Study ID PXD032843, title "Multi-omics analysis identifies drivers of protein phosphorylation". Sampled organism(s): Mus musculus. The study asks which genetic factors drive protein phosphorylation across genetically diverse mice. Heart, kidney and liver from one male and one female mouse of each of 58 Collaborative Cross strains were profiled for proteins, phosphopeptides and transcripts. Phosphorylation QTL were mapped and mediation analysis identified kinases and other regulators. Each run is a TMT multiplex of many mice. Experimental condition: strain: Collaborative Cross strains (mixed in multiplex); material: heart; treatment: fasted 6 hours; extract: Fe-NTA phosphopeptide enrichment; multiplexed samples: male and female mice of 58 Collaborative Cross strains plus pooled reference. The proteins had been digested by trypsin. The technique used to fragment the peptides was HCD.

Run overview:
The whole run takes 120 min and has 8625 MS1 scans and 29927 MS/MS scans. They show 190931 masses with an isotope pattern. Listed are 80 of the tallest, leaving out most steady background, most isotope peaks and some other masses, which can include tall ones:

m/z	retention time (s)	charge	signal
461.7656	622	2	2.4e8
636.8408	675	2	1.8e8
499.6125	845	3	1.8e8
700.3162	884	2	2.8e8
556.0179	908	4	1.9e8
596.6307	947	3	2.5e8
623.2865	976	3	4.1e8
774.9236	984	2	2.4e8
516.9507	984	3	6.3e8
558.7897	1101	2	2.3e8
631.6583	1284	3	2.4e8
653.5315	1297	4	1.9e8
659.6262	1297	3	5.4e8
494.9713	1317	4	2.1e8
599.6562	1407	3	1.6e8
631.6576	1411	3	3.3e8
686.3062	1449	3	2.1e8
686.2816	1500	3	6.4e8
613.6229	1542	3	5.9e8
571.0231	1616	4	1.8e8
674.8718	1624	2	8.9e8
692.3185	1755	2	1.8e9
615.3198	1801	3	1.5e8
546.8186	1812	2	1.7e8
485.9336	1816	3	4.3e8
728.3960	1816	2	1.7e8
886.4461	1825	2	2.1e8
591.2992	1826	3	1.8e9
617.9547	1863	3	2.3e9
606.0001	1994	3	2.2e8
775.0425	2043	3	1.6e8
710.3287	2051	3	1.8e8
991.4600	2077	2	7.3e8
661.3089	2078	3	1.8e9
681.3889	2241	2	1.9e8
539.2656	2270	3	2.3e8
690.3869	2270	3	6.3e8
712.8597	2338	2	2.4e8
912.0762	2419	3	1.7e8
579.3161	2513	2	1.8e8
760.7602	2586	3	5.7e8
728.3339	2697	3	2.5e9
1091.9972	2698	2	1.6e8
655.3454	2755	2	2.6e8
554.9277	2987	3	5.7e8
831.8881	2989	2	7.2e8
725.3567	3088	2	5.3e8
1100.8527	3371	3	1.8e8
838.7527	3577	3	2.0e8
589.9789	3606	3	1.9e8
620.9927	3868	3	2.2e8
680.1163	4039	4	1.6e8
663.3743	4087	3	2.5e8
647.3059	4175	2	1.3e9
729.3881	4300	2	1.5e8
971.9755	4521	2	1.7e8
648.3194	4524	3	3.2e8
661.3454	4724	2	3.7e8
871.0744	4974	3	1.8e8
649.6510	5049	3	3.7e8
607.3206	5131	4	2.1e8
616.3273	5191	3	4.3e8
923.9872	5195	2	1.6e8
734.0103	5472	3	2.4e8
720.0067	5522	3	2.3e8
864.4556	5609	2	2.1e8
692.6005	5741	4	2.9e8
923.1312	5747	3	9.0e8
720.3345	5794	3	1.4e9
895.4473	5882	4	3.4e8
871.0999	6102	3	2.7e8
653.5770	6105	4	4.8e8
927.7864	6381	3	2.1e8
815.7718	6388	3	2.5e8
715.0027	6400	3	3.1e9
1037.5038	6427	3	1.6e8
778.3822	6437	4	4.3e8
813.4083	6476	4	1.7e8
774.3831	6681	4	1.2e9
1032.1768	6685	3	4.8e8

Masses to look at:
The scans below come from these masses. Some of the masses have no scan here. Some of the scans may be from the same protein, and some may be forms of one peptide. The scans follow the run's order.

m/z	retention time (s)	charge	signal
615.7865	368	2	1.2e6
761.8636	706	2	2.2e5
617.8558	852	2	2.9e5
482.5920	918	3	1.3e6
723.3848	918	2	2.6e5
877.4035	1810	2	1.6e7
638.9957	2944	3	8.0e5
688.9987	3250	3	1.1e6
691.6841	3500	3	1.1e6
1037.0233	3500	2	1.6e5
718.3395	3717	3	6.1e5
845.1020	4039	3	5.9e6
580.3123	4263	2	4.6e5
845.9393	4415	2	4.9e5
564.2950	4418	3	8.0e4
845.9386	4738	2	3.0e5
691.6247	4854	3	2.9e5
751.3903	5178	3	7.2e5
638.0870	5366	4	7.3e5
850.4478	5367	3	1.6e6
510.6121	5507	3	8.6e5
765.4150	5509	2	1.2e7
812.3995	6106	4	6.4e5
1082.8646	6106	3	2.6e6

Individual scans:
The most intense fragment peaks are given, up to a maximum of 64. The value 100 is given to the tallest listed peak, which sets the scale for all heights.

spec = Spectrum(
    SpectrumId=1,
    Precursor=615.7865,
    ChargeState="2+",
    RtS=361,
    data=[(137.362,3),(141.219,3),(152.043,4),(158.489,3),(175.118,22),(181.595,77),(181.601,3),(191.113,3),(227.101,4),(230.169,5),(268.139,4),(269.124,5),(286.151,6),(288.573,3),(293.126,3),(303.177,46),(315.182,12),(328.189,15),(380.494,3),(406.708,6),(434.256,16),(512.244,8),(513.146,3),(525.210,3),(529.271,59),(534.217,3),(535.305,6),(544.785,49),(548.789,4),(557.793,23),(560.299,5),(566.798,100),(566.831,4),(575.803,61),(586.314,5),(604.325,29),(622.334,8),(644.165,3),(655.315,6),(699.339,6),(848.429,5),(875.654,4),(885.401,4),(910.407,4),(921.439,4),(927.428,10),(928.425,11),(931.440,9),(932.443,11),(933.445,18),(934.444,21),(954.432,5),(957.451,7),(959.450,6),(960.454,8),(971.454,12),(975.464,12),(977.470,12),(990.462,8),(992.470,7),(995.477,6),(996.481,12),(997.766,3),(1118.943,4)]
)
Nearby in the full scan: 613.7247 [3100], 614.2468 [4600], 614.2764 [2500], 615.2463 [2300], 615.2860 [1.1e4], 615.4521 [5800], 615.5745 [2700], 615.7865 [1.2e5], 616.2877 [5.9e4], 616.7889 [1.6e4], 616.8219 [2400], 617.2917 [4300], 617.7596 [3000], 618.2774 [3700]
Fragment annotation:
175.118  y1 +R
303.177  y2 +Q
529.271  y4 +PE
434.256  b1 +[TMTpro]-E
535.305  b2 +T
286.151  y2-17
512.244  y4-17
699.339  y6-98
604.325  b3-98
566.798  prec-98^2
Best candidate: [TMTpro]-ETS[Phospho]PEQR
Estimated confidence: 98%

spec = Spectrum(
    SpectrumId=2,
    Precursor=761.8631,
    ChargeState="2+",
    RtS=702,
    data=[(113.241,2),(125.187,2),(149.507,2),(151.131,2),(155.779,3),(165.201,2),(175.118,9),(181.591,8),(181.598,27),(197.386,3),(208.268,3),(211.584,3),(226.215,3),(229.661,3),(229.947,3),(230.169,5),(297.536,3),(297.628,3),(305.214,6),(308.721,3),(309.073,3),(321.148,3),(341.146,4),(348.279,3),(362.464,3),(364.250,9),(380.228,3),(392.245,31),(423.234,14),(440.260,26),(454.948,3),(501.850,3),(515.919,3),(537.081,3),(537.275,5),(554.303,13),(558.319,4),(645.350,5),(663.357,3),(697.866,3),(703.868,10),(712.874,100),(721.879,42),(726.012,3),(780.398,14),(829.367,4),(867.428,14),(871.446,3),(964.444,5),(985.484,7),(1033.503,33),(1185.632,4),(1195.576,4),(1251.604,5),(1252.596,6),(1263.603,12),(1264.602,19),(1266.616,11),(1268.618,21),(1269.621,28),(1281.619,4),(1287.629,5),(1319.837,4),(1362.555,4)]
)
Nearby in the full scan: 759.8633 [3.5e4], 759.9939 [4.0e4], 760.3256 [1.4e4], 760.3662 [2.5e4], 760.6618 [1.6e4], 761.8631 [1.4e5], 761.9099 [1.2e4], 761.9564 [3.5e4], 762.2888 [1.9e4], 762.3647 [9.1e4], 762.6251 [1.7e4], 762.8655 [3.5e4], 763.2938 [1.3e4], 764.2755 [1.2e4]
Fragment annotation:
175.118  y1 +R
440.260  y4 +PPA
554.303  y5 +N
780.398  y7 +PE
867.428  y8 +S
392.245  b1 +[TMTpro]-S
423.234  y4-17
537.275  y5-17
1033.503  y10-98
558.319  b3-98
645.350  b4-98
871.446  b6-98
985.484  b7-98
364.250  a1
712.874  prec-98^2
341.146  internal-PEN
305.214  cleaved tag
Best candidate: [TMTpro]-SPS[Phospho]SPENPPAR
Estimated confidence: 95%

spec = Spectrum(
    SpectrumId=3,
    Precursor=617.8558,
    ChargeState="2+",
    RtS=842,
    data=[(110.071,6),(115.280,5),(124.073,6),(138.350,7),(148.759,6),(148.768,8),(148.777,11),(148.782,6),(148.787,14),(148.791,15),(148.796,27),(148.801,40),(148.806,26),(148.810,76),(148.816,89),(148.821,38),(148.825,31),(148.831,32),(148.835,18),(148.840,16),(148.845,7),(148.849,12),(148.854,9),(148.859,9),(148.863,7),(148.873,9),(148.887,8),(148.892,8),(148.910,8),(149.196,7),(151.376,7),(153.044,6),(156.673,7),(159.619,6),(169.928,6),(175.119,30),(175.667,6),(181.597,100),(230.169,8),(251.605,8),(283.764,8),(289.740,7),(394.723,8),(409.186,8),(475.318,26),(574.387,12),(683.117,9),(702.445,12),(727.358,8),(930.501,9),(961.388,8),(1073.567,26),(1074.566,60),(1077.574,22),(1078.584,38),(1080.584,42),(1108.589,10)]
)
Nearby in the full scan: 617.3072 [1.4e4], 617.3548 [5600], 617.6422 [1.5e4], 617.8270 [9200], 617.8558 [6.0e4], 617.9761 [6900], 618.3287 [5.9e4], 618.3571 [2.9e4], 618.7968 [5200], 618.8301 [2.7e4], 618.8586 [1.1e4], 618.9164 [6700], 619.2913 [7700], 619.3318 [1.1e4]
Fragment annotation: -
Best candidate: not identified

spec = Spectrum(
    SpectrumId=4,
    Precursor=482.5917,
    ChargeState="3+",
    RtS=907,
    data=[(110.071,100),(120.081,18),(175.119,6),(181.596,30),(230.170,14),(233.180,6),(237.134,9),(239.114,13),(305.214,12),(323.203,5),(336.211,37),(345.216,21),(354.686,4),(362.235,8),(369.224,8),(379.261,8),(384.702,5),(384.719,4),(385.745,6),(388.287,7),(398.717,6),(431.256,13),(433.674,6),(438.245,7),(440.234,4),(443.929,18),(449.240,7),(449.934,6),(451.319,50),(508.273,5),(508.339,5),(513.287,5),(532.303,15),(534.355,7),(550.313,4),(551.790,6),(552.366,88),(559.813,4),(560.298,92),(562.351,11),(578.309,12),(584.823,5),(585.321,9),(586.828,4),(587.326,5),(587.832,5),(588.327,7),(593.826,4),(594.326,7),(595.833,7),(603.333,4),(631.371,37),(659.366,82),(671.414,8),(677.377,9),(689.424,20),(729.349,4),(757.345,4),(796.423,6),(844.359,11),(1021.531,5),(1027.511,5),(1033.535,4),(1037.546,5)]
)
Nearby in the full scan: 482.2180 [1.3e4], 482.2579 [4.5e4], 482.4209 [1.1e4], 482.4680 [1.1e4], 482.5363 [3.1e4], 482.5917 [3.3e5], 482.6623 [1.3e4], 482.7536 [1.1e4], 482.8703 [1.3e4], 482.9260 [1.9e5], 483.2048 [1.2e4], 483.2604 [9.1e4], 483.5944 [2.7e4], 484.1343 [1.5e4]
Fragment annotation:
451.319  y1 +K[TMTpro]
552.366  y2 +T
689.424  y3 +H
345.216  y3^2
362.235  b1 +[TMTpro]-G
757.345  b4 +S[Phospho]EV
534.355  y2-18
671.414  y3-18
336.211  y3-18^2
385.745  y4-18^2
431.256  b2-98
560.298  b3-98
659.366  b4-98
796.423  b5-98
398.717  b5-98^2
449.240  b6-98^2
729.349  a4
449.934  prec-98^3
237.134  internal-VH
239.114  internal-HT
110.071  immonium H
305.214  cleaved tag
Best candidate: [TMTpro]-GS[Phospho]EVHTK[TMTpro]
Estimated confidence: 99%

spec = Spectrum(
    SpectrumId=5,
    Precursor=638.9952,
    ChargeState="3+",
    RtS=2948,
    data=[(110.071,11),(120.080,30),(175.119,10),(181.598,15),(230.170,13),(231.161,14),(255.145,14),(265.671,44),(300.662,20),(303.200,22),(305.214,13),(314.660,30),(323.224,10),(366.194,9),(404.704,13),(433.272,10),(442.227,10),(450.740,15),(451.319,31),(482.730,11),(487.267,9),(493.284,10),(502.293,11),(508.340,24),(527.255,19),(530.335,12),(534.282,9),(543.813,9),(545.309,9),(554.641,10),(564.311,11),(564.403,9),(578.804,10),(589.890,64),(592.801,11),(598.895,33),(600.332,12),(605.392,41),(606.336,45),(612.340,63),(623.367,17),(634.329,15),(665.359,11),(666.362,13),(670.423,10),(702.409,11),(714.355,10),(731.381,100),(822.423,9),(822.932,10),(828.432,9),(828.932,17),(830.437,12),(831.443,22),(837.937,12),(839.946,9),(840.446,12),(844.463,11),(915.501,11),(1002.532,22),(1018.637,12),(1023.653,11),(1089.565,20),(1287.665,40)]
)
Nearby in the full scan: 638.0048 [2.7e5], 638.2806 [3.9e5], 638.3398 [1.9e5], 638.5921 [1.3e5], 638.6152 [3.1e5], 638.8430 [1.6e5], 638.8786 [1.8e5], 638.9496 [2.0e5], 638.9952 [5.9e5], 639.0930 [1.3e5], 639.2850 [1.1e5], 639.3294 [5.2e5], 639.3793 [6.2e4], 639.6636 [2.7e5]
Fragment annotation:
175.119  y1 +R
634.329  y5
731.381  y6 +P
366.194  y6^2
844.463  y7 +I
915.501  y8 +A
1002.532  y9 +S
1089.565  y10 +S
1287.665  y12 +PT
231.161  b1^2 +[TMTpro]-R
314.660  b2^2 +S[Phospho]
592.801  b8^2
255.145  y2-17
714.355  y6-17
530.335  b2-98
265.671  b2-98^2
404.704  b4-18^2
527.255  b7-18^2
543.813  b8-98^2
606.336  prec-98^3
120.080  immonium F
305.214  cleaved tag
Best candidate: [TMTpro]-RS[Phospho]PTSSAIPFQSPR
Estimated confidence: 99%

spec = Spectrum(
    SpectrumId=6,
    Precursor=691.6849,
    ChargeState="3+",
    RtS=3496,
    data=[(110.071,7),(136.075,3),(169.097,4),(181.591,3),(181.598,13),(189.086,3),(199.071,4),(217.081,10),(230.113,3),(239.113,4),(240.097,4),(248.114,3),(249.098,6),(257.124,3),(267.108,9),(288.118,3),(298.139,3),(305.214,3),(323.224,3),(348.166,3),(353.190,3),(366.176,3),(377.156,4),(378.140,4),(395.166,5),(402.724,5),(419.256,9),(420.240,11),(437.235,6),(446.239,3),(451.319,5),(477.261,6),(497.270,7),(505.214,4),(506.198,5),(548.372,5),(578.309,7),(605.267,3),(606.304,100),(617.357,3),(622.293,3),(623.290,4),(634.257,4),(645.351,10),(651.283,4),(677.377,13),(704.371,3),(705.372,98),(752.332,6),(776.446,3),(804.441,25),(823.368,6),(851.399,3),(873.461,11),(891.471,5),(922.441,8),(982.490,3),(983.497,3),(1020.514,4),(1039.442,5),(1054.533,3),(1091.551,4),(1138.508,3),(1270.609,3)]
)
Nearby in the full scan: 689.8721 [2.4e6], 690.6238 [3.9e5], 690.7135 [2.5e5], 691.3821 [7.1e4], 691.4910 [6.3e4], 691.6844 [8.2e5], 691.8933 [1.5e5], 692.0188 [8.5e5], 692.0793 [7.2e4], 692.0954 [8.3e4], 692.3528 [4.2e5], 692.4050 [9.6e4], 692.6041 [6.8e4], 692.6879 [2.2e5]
Fragment annotation:
497.270  y4
982.490  y8
420.240  b1 +[TMTpro]-D
477.261  b2 +G
606.304  b3 +E
705.372  b4 +V
804.441  b5 +V
891.471  b6 +S
1020.514  b7 +E
1091.551  b8 +A
873.461  b6-18
578.309  a3
677.377  a4
776.446  a5
189.086  internal-SE-28
199.071  internal-SE-18
217.081  internal-SE
230.113  internal-TQ
239.113  internal-HE-28
249.098  internal-HE-18
257.124  internal-QQ
267.108  internal-HE
288.118  internal-SEA
348.166  internal-HEV-18
366.176  internal-HEV
377.156  internal-QHE-18
395.166  internal-QHE
110.071  immonium H
305.214  cleaved tag
983.497  y8 iso1
Best candidate: [TMTpro]-DGEVVSEATQQQHEVL
Estimated confidence: 99%

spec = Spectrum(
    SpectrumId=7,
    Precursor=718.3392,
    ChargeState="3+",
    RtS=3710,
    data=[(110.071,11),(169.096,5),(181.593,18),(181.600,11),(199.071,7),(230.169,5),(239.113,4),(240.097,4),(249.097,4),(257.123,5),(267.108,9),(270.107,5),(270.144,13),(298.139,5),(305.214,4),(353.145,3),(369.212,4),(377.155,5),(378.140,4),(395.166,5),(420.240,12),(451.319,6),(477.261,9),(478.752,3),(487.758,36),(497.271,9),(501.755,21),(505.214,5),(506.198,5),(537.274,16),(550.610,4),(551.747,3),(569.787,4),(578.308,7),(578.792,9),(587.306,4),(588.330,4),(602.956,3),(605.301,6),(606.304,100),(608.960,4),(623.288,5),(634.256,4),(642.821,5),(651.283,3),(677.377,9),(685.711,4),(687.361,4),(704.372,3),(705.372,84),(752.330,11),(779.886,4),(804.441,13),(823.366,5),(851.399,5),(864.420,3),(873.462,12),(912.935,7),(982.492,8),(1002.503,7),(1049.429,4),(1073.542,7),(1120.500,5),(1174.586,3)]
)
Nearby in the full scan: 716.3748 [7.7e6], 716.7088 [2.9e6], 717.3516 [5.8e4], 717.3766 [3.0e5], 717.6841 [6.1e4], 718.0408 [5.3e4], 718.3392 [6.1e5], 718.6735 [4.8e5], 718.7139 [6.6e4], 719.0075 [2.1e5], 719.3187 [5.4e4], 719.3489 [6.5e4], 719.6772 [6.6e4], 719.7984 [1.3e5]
Compared with scan 6, this peptide measures about 79.96 Da heavier. Shared peaks include scan 6's b1, b2, b3, b4, b5, y4 and y8.
Fragment annotation:
497.271  y4
982.492  y8
420.240  b1 +[TMTpro]-D
477.261  b2 +G
606.304  b3 +E
705.372  b4 +V
804.441  b5 +V
864.420  y7-17
687.361  b4-18
873.462  b6-98
1002.503  b7-98
1073.542  b8-98
1174.586  b9-98
912.935  b14-98^2
578.308  a3
677.377  a4
239.113  internal-HE-28
249.097  internal-HE-18
257.123  internal-QQ
267.108  internal-HE
377.155  internal-QHE-18
395.166  internal-QHE
110.071  immonium H
305.214  cleaved tag
Best candidate: [TMTpro]-DGEVVS[Phospho]EATQQQHEVL
Estimated confidence: 99%

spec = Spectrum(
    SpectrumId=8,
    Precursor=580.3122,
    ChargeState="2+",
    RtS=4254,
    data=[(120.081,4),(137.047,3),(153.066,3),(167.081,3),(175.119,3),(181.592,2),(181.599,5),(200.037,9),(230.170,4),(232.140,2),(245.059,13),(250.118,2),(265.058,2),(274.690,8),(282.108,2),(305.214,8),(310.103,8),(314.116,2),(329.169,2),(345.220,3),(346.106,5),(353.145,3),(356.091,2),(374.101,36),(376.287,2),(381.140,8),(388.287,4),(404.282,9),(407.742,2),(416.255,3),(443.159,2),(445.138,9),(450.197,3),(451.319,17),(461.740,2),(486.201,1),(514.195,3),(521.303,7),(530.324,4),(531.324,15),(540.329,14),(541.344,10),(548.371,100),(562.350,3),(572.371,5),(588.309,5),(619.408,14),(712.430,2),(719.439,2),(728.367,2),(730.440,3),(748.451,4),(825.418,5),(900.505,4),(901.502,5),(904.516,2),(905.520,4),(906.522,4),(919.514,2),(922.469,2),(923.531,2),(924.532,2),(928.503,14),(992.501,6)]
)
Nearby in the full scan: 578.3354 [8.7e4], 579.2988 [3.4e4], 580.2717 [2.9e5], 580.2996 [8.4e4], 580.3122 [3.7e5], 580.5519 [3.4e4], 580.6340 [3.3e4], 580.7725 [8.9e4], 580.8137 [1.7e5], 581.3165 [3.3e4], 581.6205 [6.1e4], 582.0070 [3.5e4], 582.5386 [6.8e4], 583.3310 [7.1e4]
Fragment annotation:
175.119  y1 +R
232.140  y2 +G
345.220  y3 +L
541.344  y5 +PV
521.303  b2-98
531.324  prec-98^2
120.081  immonium F
305.214  cleaved tag
Best candidate: [TMTpro]-FS[Phospho]PVLGR
Estimated confidence: 90%

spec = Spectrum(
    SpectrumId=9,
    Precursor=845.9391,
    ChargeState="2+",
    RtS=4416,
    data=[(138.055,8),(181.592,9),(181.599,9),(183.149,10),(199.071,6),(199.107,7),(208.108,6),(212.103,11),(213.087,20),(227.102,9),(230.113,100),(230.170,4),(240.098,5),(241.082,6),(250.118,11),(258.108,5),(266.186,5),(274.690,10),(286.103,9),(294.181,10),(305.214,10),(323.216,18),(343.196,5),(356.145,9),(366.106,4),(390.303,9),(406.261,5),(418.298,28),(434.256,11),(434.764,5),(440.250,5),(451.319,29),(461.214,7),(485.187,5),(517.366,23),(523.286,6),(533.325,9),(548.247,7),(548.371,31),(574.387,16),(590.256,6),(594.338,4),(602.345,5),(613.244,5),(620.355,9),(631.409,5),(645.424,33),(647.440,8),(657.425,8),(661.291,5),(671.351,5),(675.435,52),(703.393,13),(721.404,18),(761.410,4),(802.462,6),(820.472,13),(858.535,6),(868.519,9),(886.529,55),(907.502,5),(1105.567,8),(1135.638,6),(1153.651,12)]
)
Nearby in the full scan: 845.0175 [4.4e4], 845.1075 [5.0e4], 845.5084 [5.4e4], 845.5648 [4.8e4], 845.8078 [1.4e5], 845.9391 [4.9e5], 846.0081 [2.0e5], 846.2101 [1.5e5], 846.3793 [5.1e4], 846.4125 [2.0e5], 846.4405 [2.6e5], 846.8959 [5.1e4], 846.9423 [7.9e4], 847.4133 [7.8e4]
Fragment annotation:
230.113  y2 +PN
343.196  y3 +L
440.250  y4 +P
418.298  b1 +[TMTpro]-L
517.366  b2 +V
574.387  b3 +G
675.435  b4 +T
886.529  b6 +PN
212.103  y2-18
213.087  y2-17
523.286  y5-98
657.425  b4-18
868.519  b6-18
1153.651  b9-98
390.303  a1
647.440  a4
858.535  a6
199.107  internal-TP
366.106  internal-PST[Phospho]
305.214  cleaved tag
Best candidate: [TMTpro]-LVGTPNPST[Phospho]PLPN
Estimated confidence: 90%
Close rivals: [TMTpro]-LVGTPNPS[Phospho]TPLPN 10%

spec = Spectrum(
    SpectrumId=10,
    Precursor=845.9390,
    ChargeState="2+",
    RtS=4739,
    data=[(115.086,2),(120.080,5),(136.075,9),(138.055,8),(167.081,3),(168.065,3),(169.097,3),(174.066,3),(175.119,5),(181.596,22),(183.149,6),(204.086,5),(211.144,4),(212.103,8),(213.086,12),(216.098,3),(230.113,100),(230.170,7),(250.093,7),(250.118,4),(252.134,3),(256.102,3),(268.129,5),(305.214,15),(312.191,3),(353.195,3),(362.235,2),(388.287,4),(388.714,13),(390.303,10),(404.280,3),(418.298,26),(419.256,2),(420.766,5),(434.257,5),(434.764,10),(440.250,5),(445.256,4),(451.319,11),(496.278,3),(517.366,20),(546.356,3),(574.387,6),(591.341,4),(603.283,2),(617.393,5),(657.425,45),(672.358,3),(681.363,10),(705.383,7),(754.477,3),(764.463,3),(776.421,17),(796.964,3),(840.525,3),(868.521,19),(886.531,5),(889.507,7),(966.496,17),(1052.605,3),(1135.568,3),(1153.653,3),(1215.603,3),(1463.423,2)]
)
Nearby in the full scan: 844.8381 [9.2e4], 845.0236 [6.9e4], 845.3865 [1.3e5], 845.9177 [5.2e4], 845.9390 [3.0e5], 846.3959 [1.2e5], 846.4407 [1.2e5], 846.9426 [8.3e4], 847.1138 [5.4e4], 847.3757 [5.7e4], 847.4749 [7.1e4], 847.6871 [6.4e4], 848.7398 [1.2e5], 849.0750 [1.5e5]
The same precursor as scan 9, but 5 min later. A modification may sit on another residue here, which would move the fragments between the two sites. Shared peaks include scan 9's b1, b2, b3, y2 and y4.
Fragment annotation:
230.113  y2 +PN
440.250  y4 +PL
418.298  b1 +[TMTpro]-L
517.366  b2 +V
574.387  b3 +G
966.496  b6 +T[Phospho]PN
212.103  y2-18
213.086  y2-17
657.425  b4-98
754.477  b5-98
868.521  b6-98
1052.605  b8-98
1153.653  b9-98
390.303  a1
183.149  internal-PL-28
211.144  internal-PL
312.191  internal-TPL
496.278  internal-PSTPL
305.214  cleaved tag
Best candidate: [TMTpro]-LVGT[Phospho]PNPSTPLPN
Estimated confidence: 99%

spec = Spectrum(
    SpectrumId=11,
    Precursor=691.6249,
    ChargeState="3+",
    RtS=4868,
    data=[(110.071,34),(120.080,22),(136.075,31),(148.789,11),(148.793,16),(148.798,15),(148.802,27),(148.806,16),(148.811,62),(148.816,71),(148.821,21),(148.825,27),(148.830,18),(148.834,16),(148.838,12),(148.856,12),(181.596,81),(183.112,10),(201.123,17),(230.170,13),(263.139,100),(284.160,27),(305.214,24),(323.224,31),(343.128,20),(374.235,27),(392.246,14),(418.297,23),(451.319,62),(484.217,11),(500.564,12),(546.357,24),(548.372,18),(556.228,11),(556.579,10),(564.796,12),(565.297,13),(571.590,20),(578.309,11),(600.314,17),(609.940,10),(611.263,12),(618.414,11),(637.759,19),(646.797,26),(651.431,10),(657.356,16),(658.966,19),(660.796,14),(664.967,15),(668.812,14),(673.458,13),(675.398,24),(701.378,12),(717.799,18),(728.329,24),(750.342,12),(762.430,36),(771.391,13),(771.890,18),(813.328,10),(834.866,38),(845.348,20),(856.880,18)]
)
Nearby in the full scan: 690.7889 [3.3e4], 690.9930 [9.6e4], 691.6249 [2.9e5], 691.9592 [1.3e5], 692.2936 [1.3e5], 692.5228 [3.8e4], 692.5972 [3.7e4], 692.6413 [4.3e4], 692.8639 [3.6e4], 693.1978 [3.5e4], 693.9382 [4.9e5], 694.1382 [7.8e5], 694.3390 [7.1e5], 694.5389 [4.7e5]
Fragment annotation: -
Best candidate: no reliable match

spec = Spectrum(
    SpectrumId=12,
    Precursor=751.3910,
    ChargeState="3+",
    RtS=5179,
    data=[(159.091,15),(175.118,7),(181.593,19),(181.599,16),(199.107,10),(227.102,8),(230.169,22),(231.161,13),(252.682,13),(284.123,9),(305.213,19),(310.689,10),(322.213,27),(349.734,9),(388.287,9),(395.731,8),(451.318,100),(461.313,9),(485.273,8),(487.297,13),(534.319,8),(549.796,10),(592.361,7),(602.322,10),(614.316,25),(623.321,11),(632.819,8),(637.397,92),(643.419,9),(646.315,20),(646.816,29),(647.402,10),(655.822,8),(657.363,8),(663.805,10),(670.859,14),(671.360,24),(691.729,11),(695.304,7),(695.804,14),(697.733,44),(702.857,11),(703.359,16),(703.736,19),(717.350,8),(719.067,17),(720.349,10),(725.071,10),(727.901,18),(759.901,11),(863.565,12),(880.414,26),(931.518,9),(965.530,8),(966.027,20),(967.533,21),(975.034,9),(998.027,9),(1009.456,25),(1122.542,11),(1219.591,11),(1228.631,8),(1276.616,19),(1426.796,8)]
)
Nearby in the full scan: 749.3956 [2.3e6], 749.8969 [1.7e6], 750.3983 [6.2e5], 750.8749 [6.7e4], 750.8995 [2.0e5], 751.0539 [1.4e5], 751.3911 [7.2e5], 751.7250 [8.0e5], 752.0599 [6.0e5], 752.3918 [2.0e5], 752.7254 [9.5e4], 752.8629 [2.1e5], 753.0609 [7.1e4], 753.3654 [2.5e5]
Fragment annotation:
451.318  y1 +K[TMTpro]
637.397  y2 +W
863.565  y4 +LL
461.313  b1 +[TMTpro]-R
231.161  b1^2
695.304  b8^2
310.689  y2-17^2
643.419  b3-98
322.213  b3-98^2
395.731  b4-98^2
646.315  b8-98^2
702.857  b9-98^2
159.091  immonium W
305.213  cleaved tag
646.816  b8-98^2 iso1
703.359  b9-98^2 iso1
Best candidate: [TMTpro]-RLS[Phospho]M[Oxidation]ENEELLWK[TMTpro]
Estimated confidence: 99%

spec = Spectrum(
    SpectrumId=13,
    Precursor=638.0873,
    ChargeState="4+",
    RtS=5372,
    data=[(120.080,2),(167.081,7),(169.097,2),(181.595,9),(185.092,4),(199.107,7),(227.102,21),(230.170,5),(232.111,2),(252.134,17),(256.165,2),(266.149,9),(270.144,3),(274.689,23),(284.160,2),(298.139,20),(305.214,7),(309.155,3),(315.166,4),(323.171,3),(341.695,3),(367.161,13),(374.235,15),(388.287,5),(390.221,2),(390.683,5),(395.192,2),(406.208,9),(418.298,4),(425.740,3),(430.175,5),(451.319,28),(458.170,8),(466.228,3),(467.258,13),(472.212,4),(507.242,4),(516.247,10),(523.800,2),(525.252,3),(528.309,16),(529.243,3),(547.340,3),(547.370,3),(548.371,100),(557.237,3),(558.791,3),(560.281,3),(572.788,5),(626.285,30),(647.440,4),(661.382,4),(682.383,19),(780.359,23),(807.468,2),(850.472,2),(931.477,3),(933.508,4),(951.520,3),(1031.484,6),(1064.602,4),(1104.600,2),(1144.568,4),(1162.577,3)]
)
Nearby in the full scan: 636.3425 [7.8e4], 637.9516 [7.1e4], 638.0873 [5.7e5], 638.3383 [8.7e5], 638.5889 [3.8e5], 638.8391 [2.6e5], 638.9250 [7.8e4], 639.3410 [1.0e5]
Fragment annotation:
451.319  y1 +K[TMTpro]
548.371  y2 +P
274.689  y2^2
647.440  y3 +V
807.468  y4 +C[Carbamidomethyl]
1104.600  y7 +PEA
472.212  b1 +[TMTpro]-S[Phospho]
626.285  b3 +PG
780.359  b5 +PG
1162.577  b9
528.309  b3-98
682.383  b5-98
850.472  b7-98
951.520  b8-98
1031.484  b8-18
1064.602  b9-98
1144.568  b9-18
167.081  internal-PS-18
169.097  internal-PA
185.092  internal-PS
199.107  internal-PE-28
227.102  internal-PE
252.134  internal-PGP
266.149  internal-PSV-18
270.144  internal-PAT
284.160  internal-PSV
298.139  internal-PEA
309.155  internal-PGPG
323.171  internal-PGPA
406.208  internal-PGPGP
458.170  internal-PEAC[Carbamidomethyl]
557.237  internal-PEAC[Carbamidomethyl]V
305.214  cleaved tag
Best candidate: [TMTpro]-S[Phospho]PGPGPATLPSVPEAC[Carbamidomethyl]VPK[TMTpro]
Estimated confidence: 99%

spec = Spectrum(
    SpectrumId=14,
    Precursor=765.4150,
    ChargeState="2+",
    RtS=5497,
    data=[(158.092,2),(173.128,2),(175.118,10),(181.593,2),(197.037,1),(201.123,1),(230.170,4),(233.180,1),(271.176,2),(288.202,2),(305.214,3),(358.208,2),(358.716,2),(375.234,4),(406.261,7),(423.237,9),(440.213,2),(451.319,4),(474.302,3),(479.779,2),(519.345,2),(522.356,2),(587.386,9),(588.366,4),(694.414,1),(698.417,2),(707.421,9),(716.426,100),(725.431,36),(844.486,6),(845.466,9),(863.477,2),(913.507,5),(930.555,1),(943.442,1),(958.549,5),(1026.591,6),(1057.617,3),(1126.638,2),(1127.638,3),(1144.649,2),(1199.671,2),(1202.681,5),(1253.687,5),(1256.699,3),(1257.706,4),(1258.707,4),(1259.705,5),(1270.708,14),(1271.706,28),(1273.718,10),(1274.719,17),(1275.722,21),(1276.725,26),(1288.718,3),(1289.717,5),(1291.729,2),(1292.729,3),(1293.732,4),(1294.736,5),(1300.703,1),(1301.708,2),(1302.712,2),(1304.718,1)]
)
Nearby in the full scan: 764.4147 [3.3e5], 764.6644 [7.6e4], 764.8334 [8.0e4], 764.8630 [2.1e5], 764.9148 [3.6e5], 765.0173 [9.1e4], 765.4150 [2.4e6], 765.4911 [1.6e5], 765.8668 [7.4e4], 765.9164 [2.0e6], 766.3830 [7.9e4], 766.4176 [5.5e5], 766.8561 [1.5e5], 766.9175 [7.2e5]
Fragment annotation:
175.118  y1 +R
288.202  y2 +L
375.234  y3 +S
474.302  y4 +V
587.386  y5 +L
716.426  y6 +E
358.716  y6^2
844.486  y7 +Q
406.261  b1 +[TMTpro]-T
519.345  b2 +L
943.442  b5 +S[Phospho]QE
158.092  y1-17
271.176  y2-17
358.208  y3-17
698.417  y6-18
913.507  y8-98
1026.591  y9-98
588.366  b3-98
845.466  b5-98
958.549  b6-98
1057.617  b7-98
1144.649  b8-98
173.128  internal-SL-28
201.123  internal-SL
305.214  cleaved tag
Best candidate: [TMTpro]-TLS[Phospho]QELVSLR
Estimated confidence: 99%

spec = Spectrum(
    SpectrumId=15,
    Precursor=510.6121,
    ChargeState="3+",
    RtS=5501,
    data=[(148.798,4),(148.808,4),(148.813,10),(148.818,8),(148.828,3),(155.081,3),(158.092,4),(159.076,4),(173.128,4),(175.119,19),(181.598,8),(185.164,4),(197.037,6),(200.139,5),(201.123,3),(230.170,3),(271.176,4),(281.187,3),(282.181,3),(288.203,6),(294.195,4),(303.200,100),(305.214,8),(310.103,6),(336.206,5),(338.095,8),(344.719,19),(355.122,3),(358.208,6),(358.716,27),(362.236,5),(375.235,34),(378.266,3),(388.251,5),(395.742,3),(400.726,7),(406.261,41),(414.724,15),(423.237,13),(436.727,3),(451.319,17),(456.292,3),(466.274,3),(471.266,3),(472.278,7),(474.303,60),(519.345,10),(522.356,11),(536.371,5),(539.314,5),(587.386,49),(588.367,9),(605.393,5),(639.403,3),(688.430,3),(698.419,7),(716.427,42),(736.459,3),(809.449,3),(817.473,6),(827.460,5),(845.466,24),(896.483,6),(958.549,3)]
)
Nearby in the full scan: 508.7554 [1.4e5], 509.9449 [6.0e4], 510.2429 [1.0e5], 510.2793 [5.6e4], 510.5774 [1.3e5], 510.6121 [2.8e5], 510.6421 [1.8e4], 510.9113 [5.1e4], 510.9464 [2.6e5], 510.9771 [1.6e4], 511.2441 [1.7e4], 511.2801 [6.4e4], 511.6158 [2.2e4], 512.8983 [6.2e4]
The same neutral mass as scan 14, in a different charge state and at about the same time. Recurring here: scan 14's b2, y1, y2, y3, y4, y5, y6 and y6^2.
Fragment annotation:
175.119  y1 +R
288.203  y2 +L
375.235  y3 +S
474.303  y4 +V
587.386  y5 +L
294.195  y5^2
716.427  y6 +E
358.716  y6^2
406.261  b1 +[TMTpro]-T
519.345  b2 +L
158.092  y1-17
271.176  y2-17
358.208  y3-17
456.292  y4-18
698.419  y6-18
827.460  y7-17
588.367  b3-98
845.466  b5-98
958.549  b6-98
378.266  a1
173.128  internal-SL-28
201.123  internal-SL
305.214  cleaved tag
Best candidate: [TMTpro]-TLS[Phospho]QELVSLR
Estimated confidence: 99%

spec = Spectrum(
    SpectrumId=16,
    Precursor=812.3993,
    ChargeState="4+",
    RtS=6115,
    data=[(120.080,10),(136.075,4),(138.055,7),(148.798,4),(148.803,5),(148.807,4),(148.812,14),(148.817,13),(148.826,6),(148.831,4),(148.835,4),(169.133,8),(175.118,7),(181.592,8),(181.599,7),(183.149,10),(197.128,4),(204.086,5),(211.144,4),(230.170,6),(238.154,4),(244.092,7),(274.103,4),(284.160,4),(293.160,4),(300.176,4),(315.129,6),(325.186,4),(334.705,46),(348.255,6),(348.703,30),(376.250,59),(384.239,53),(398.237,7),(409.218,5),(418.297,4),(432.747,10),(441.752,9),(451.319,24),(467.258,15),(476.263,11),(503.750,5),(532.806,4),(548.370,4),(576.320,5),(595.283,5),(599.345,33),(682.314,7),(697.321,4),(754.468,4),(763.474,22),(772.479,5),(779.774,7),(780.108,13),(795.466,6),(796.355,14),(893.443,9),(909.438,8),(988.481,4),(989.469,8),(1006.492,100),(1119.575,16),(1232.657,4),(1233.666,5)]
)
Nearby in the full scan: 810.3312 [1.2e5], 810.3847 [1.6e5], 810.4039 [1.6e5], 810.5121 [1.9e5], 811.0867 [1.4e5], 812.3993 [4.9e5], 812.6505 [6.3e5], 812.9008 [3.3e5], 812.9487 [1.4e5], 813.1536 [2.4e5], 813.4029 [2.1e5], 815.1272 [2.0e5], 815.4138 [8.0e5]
Fragment annotation:
175.118  y1 +R
409.218  y3 +FS
595.283  y5 +GE
682.314  y6 +S
796.355  y7 +N
909.438  y8 +L
1006.492  y9 +P
503.750  y9^2
1119.575  y10 +L
1232.657  y11 +L
376.250  b1 +[TMTpro]-A
697.321  b4 +PGS[Phospho]
893.443  b6 +PV
988.481  y9-18
989.469  y9-17
599.345  b4-98
795.466  b6-98
348.255  a1
169.133  internal-PV-28
183.149  internal-LP-28
197.128  internal-PV
211.144  internal-LP
244.092  internal-DQ
274.103  internal-SAD
284.160  internal-PVS
315.129  internal-ADQ
325.186  internal-PLN
120.080  immonium F
1233.666  y11 iso1
Best candidate: [TMTpro]-APGS[Phospho]PVSSLSADQASSSTLLPLNSGEFSR
Estimated confidence: 90%

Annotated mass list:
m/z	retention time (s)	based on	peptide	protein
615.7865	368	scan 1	[TMTpro]-ETS[Phospho]PEQR	Des
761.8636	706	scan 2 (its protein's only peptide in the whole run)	[TMTpro]-SPS[Phospho]SPENPPAR	Asb2 (rests on one peptide)
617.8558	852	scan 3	unknown	-
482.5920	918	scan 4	[TMTpro]-GS[Phospho]EVHTK[TMTpro]	Des
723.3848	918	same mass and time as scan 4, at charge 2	[TMTpro]-GS[Phospho]EVHTK[TMTpro]	Des
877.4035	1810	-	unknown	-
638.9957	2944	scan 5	[TMTpro]-RS[Phospho]PTSSAIPFQSPR	Mtus1
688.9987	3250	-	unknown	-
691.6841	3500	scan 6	[TMTpro]-DGEVVSEATQQQHEVL	Des
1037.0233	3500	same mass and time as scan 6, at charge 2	[TMTpro]-DGEVVSEATQQQHEVL	Des
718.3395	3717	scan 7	[TMTpro]-DGEVVS[Phospho]EATQQQHEVL	Des
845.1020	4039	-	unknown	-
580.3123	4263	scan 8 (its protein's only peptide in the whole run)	[TMTpro]-FS[Phospho]PVLGR	Aaas (rests on one peptide)
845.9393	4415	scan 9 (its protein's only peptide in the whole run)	[TMTpro]-LVGTPNPST[Phospho]PLPN (site uncertain)	Rbpms (rests on one peptide)
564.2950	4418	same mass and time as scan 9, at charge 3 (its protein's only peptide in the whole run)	[TMTpro]-LVGTPNPST[Phospho]PLPN (site uncertain)	Rbpms (rests on one peptide)
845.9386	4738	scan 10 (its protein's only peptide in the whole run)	[TMTpro]-LVGT[Phospho]PNPSTPLPN	Rbpms (rests on one peptide)
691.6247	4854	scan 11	unknown	-
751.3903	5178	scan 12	[TMTpro]-RLS[Phospho]M[Oxidation]ENEELLWK[TMTpro]	Mtus1
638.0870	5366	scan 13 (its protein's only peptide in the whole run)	[TMTpro]-S[Phospho]PGPGPATLPSVPEAC[Carbamidomethyl]VPK[TMTpro]	Tacc2 (rests on one peptide)
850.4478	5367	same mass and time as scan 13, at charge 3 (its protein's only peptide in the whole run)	[TMTpro]-S[Phospho]PGPGPATLPSVPEAC[Carbamidomethyl]VPK[TMTpro]	Tacc2 (rests on one peptide)
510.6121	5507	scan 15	[TMTpro]-TLS[Phospho]QELVSLR	Mtus1
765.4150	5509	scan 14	[TMTpro]-TLS[Phospho]QELVSLR	Mtus1
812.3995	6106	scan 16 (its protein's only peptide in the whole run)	[TMTpro]-APGS[Phospho]PVSSLSADQASSSTLLPLNSGEFSR	Aspscr1 (rests on one peptide)
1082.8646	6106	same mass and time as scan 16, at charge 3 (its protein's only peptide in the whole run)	[TMTpro]-APGS[Phospho]PVSSLSADQASSSTLLPLNSGEFSR	Aspscr1 (rests on one peptide)

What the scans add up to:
- Scans 1, 4, 6 and 7: 3 peptides of Desmin (Des, P31001). These scans cover residues 429-442 and 454-469 of its 469 residues.
- Scans 5, 12, 14 and 15: 3 peptides of Microtubule-associated tumor suppressor 1 homolog (Mtus1, Q5HZI1). These scans cover residues 892-901, 1162-1173 and 1184-1197 of its 1210 residues.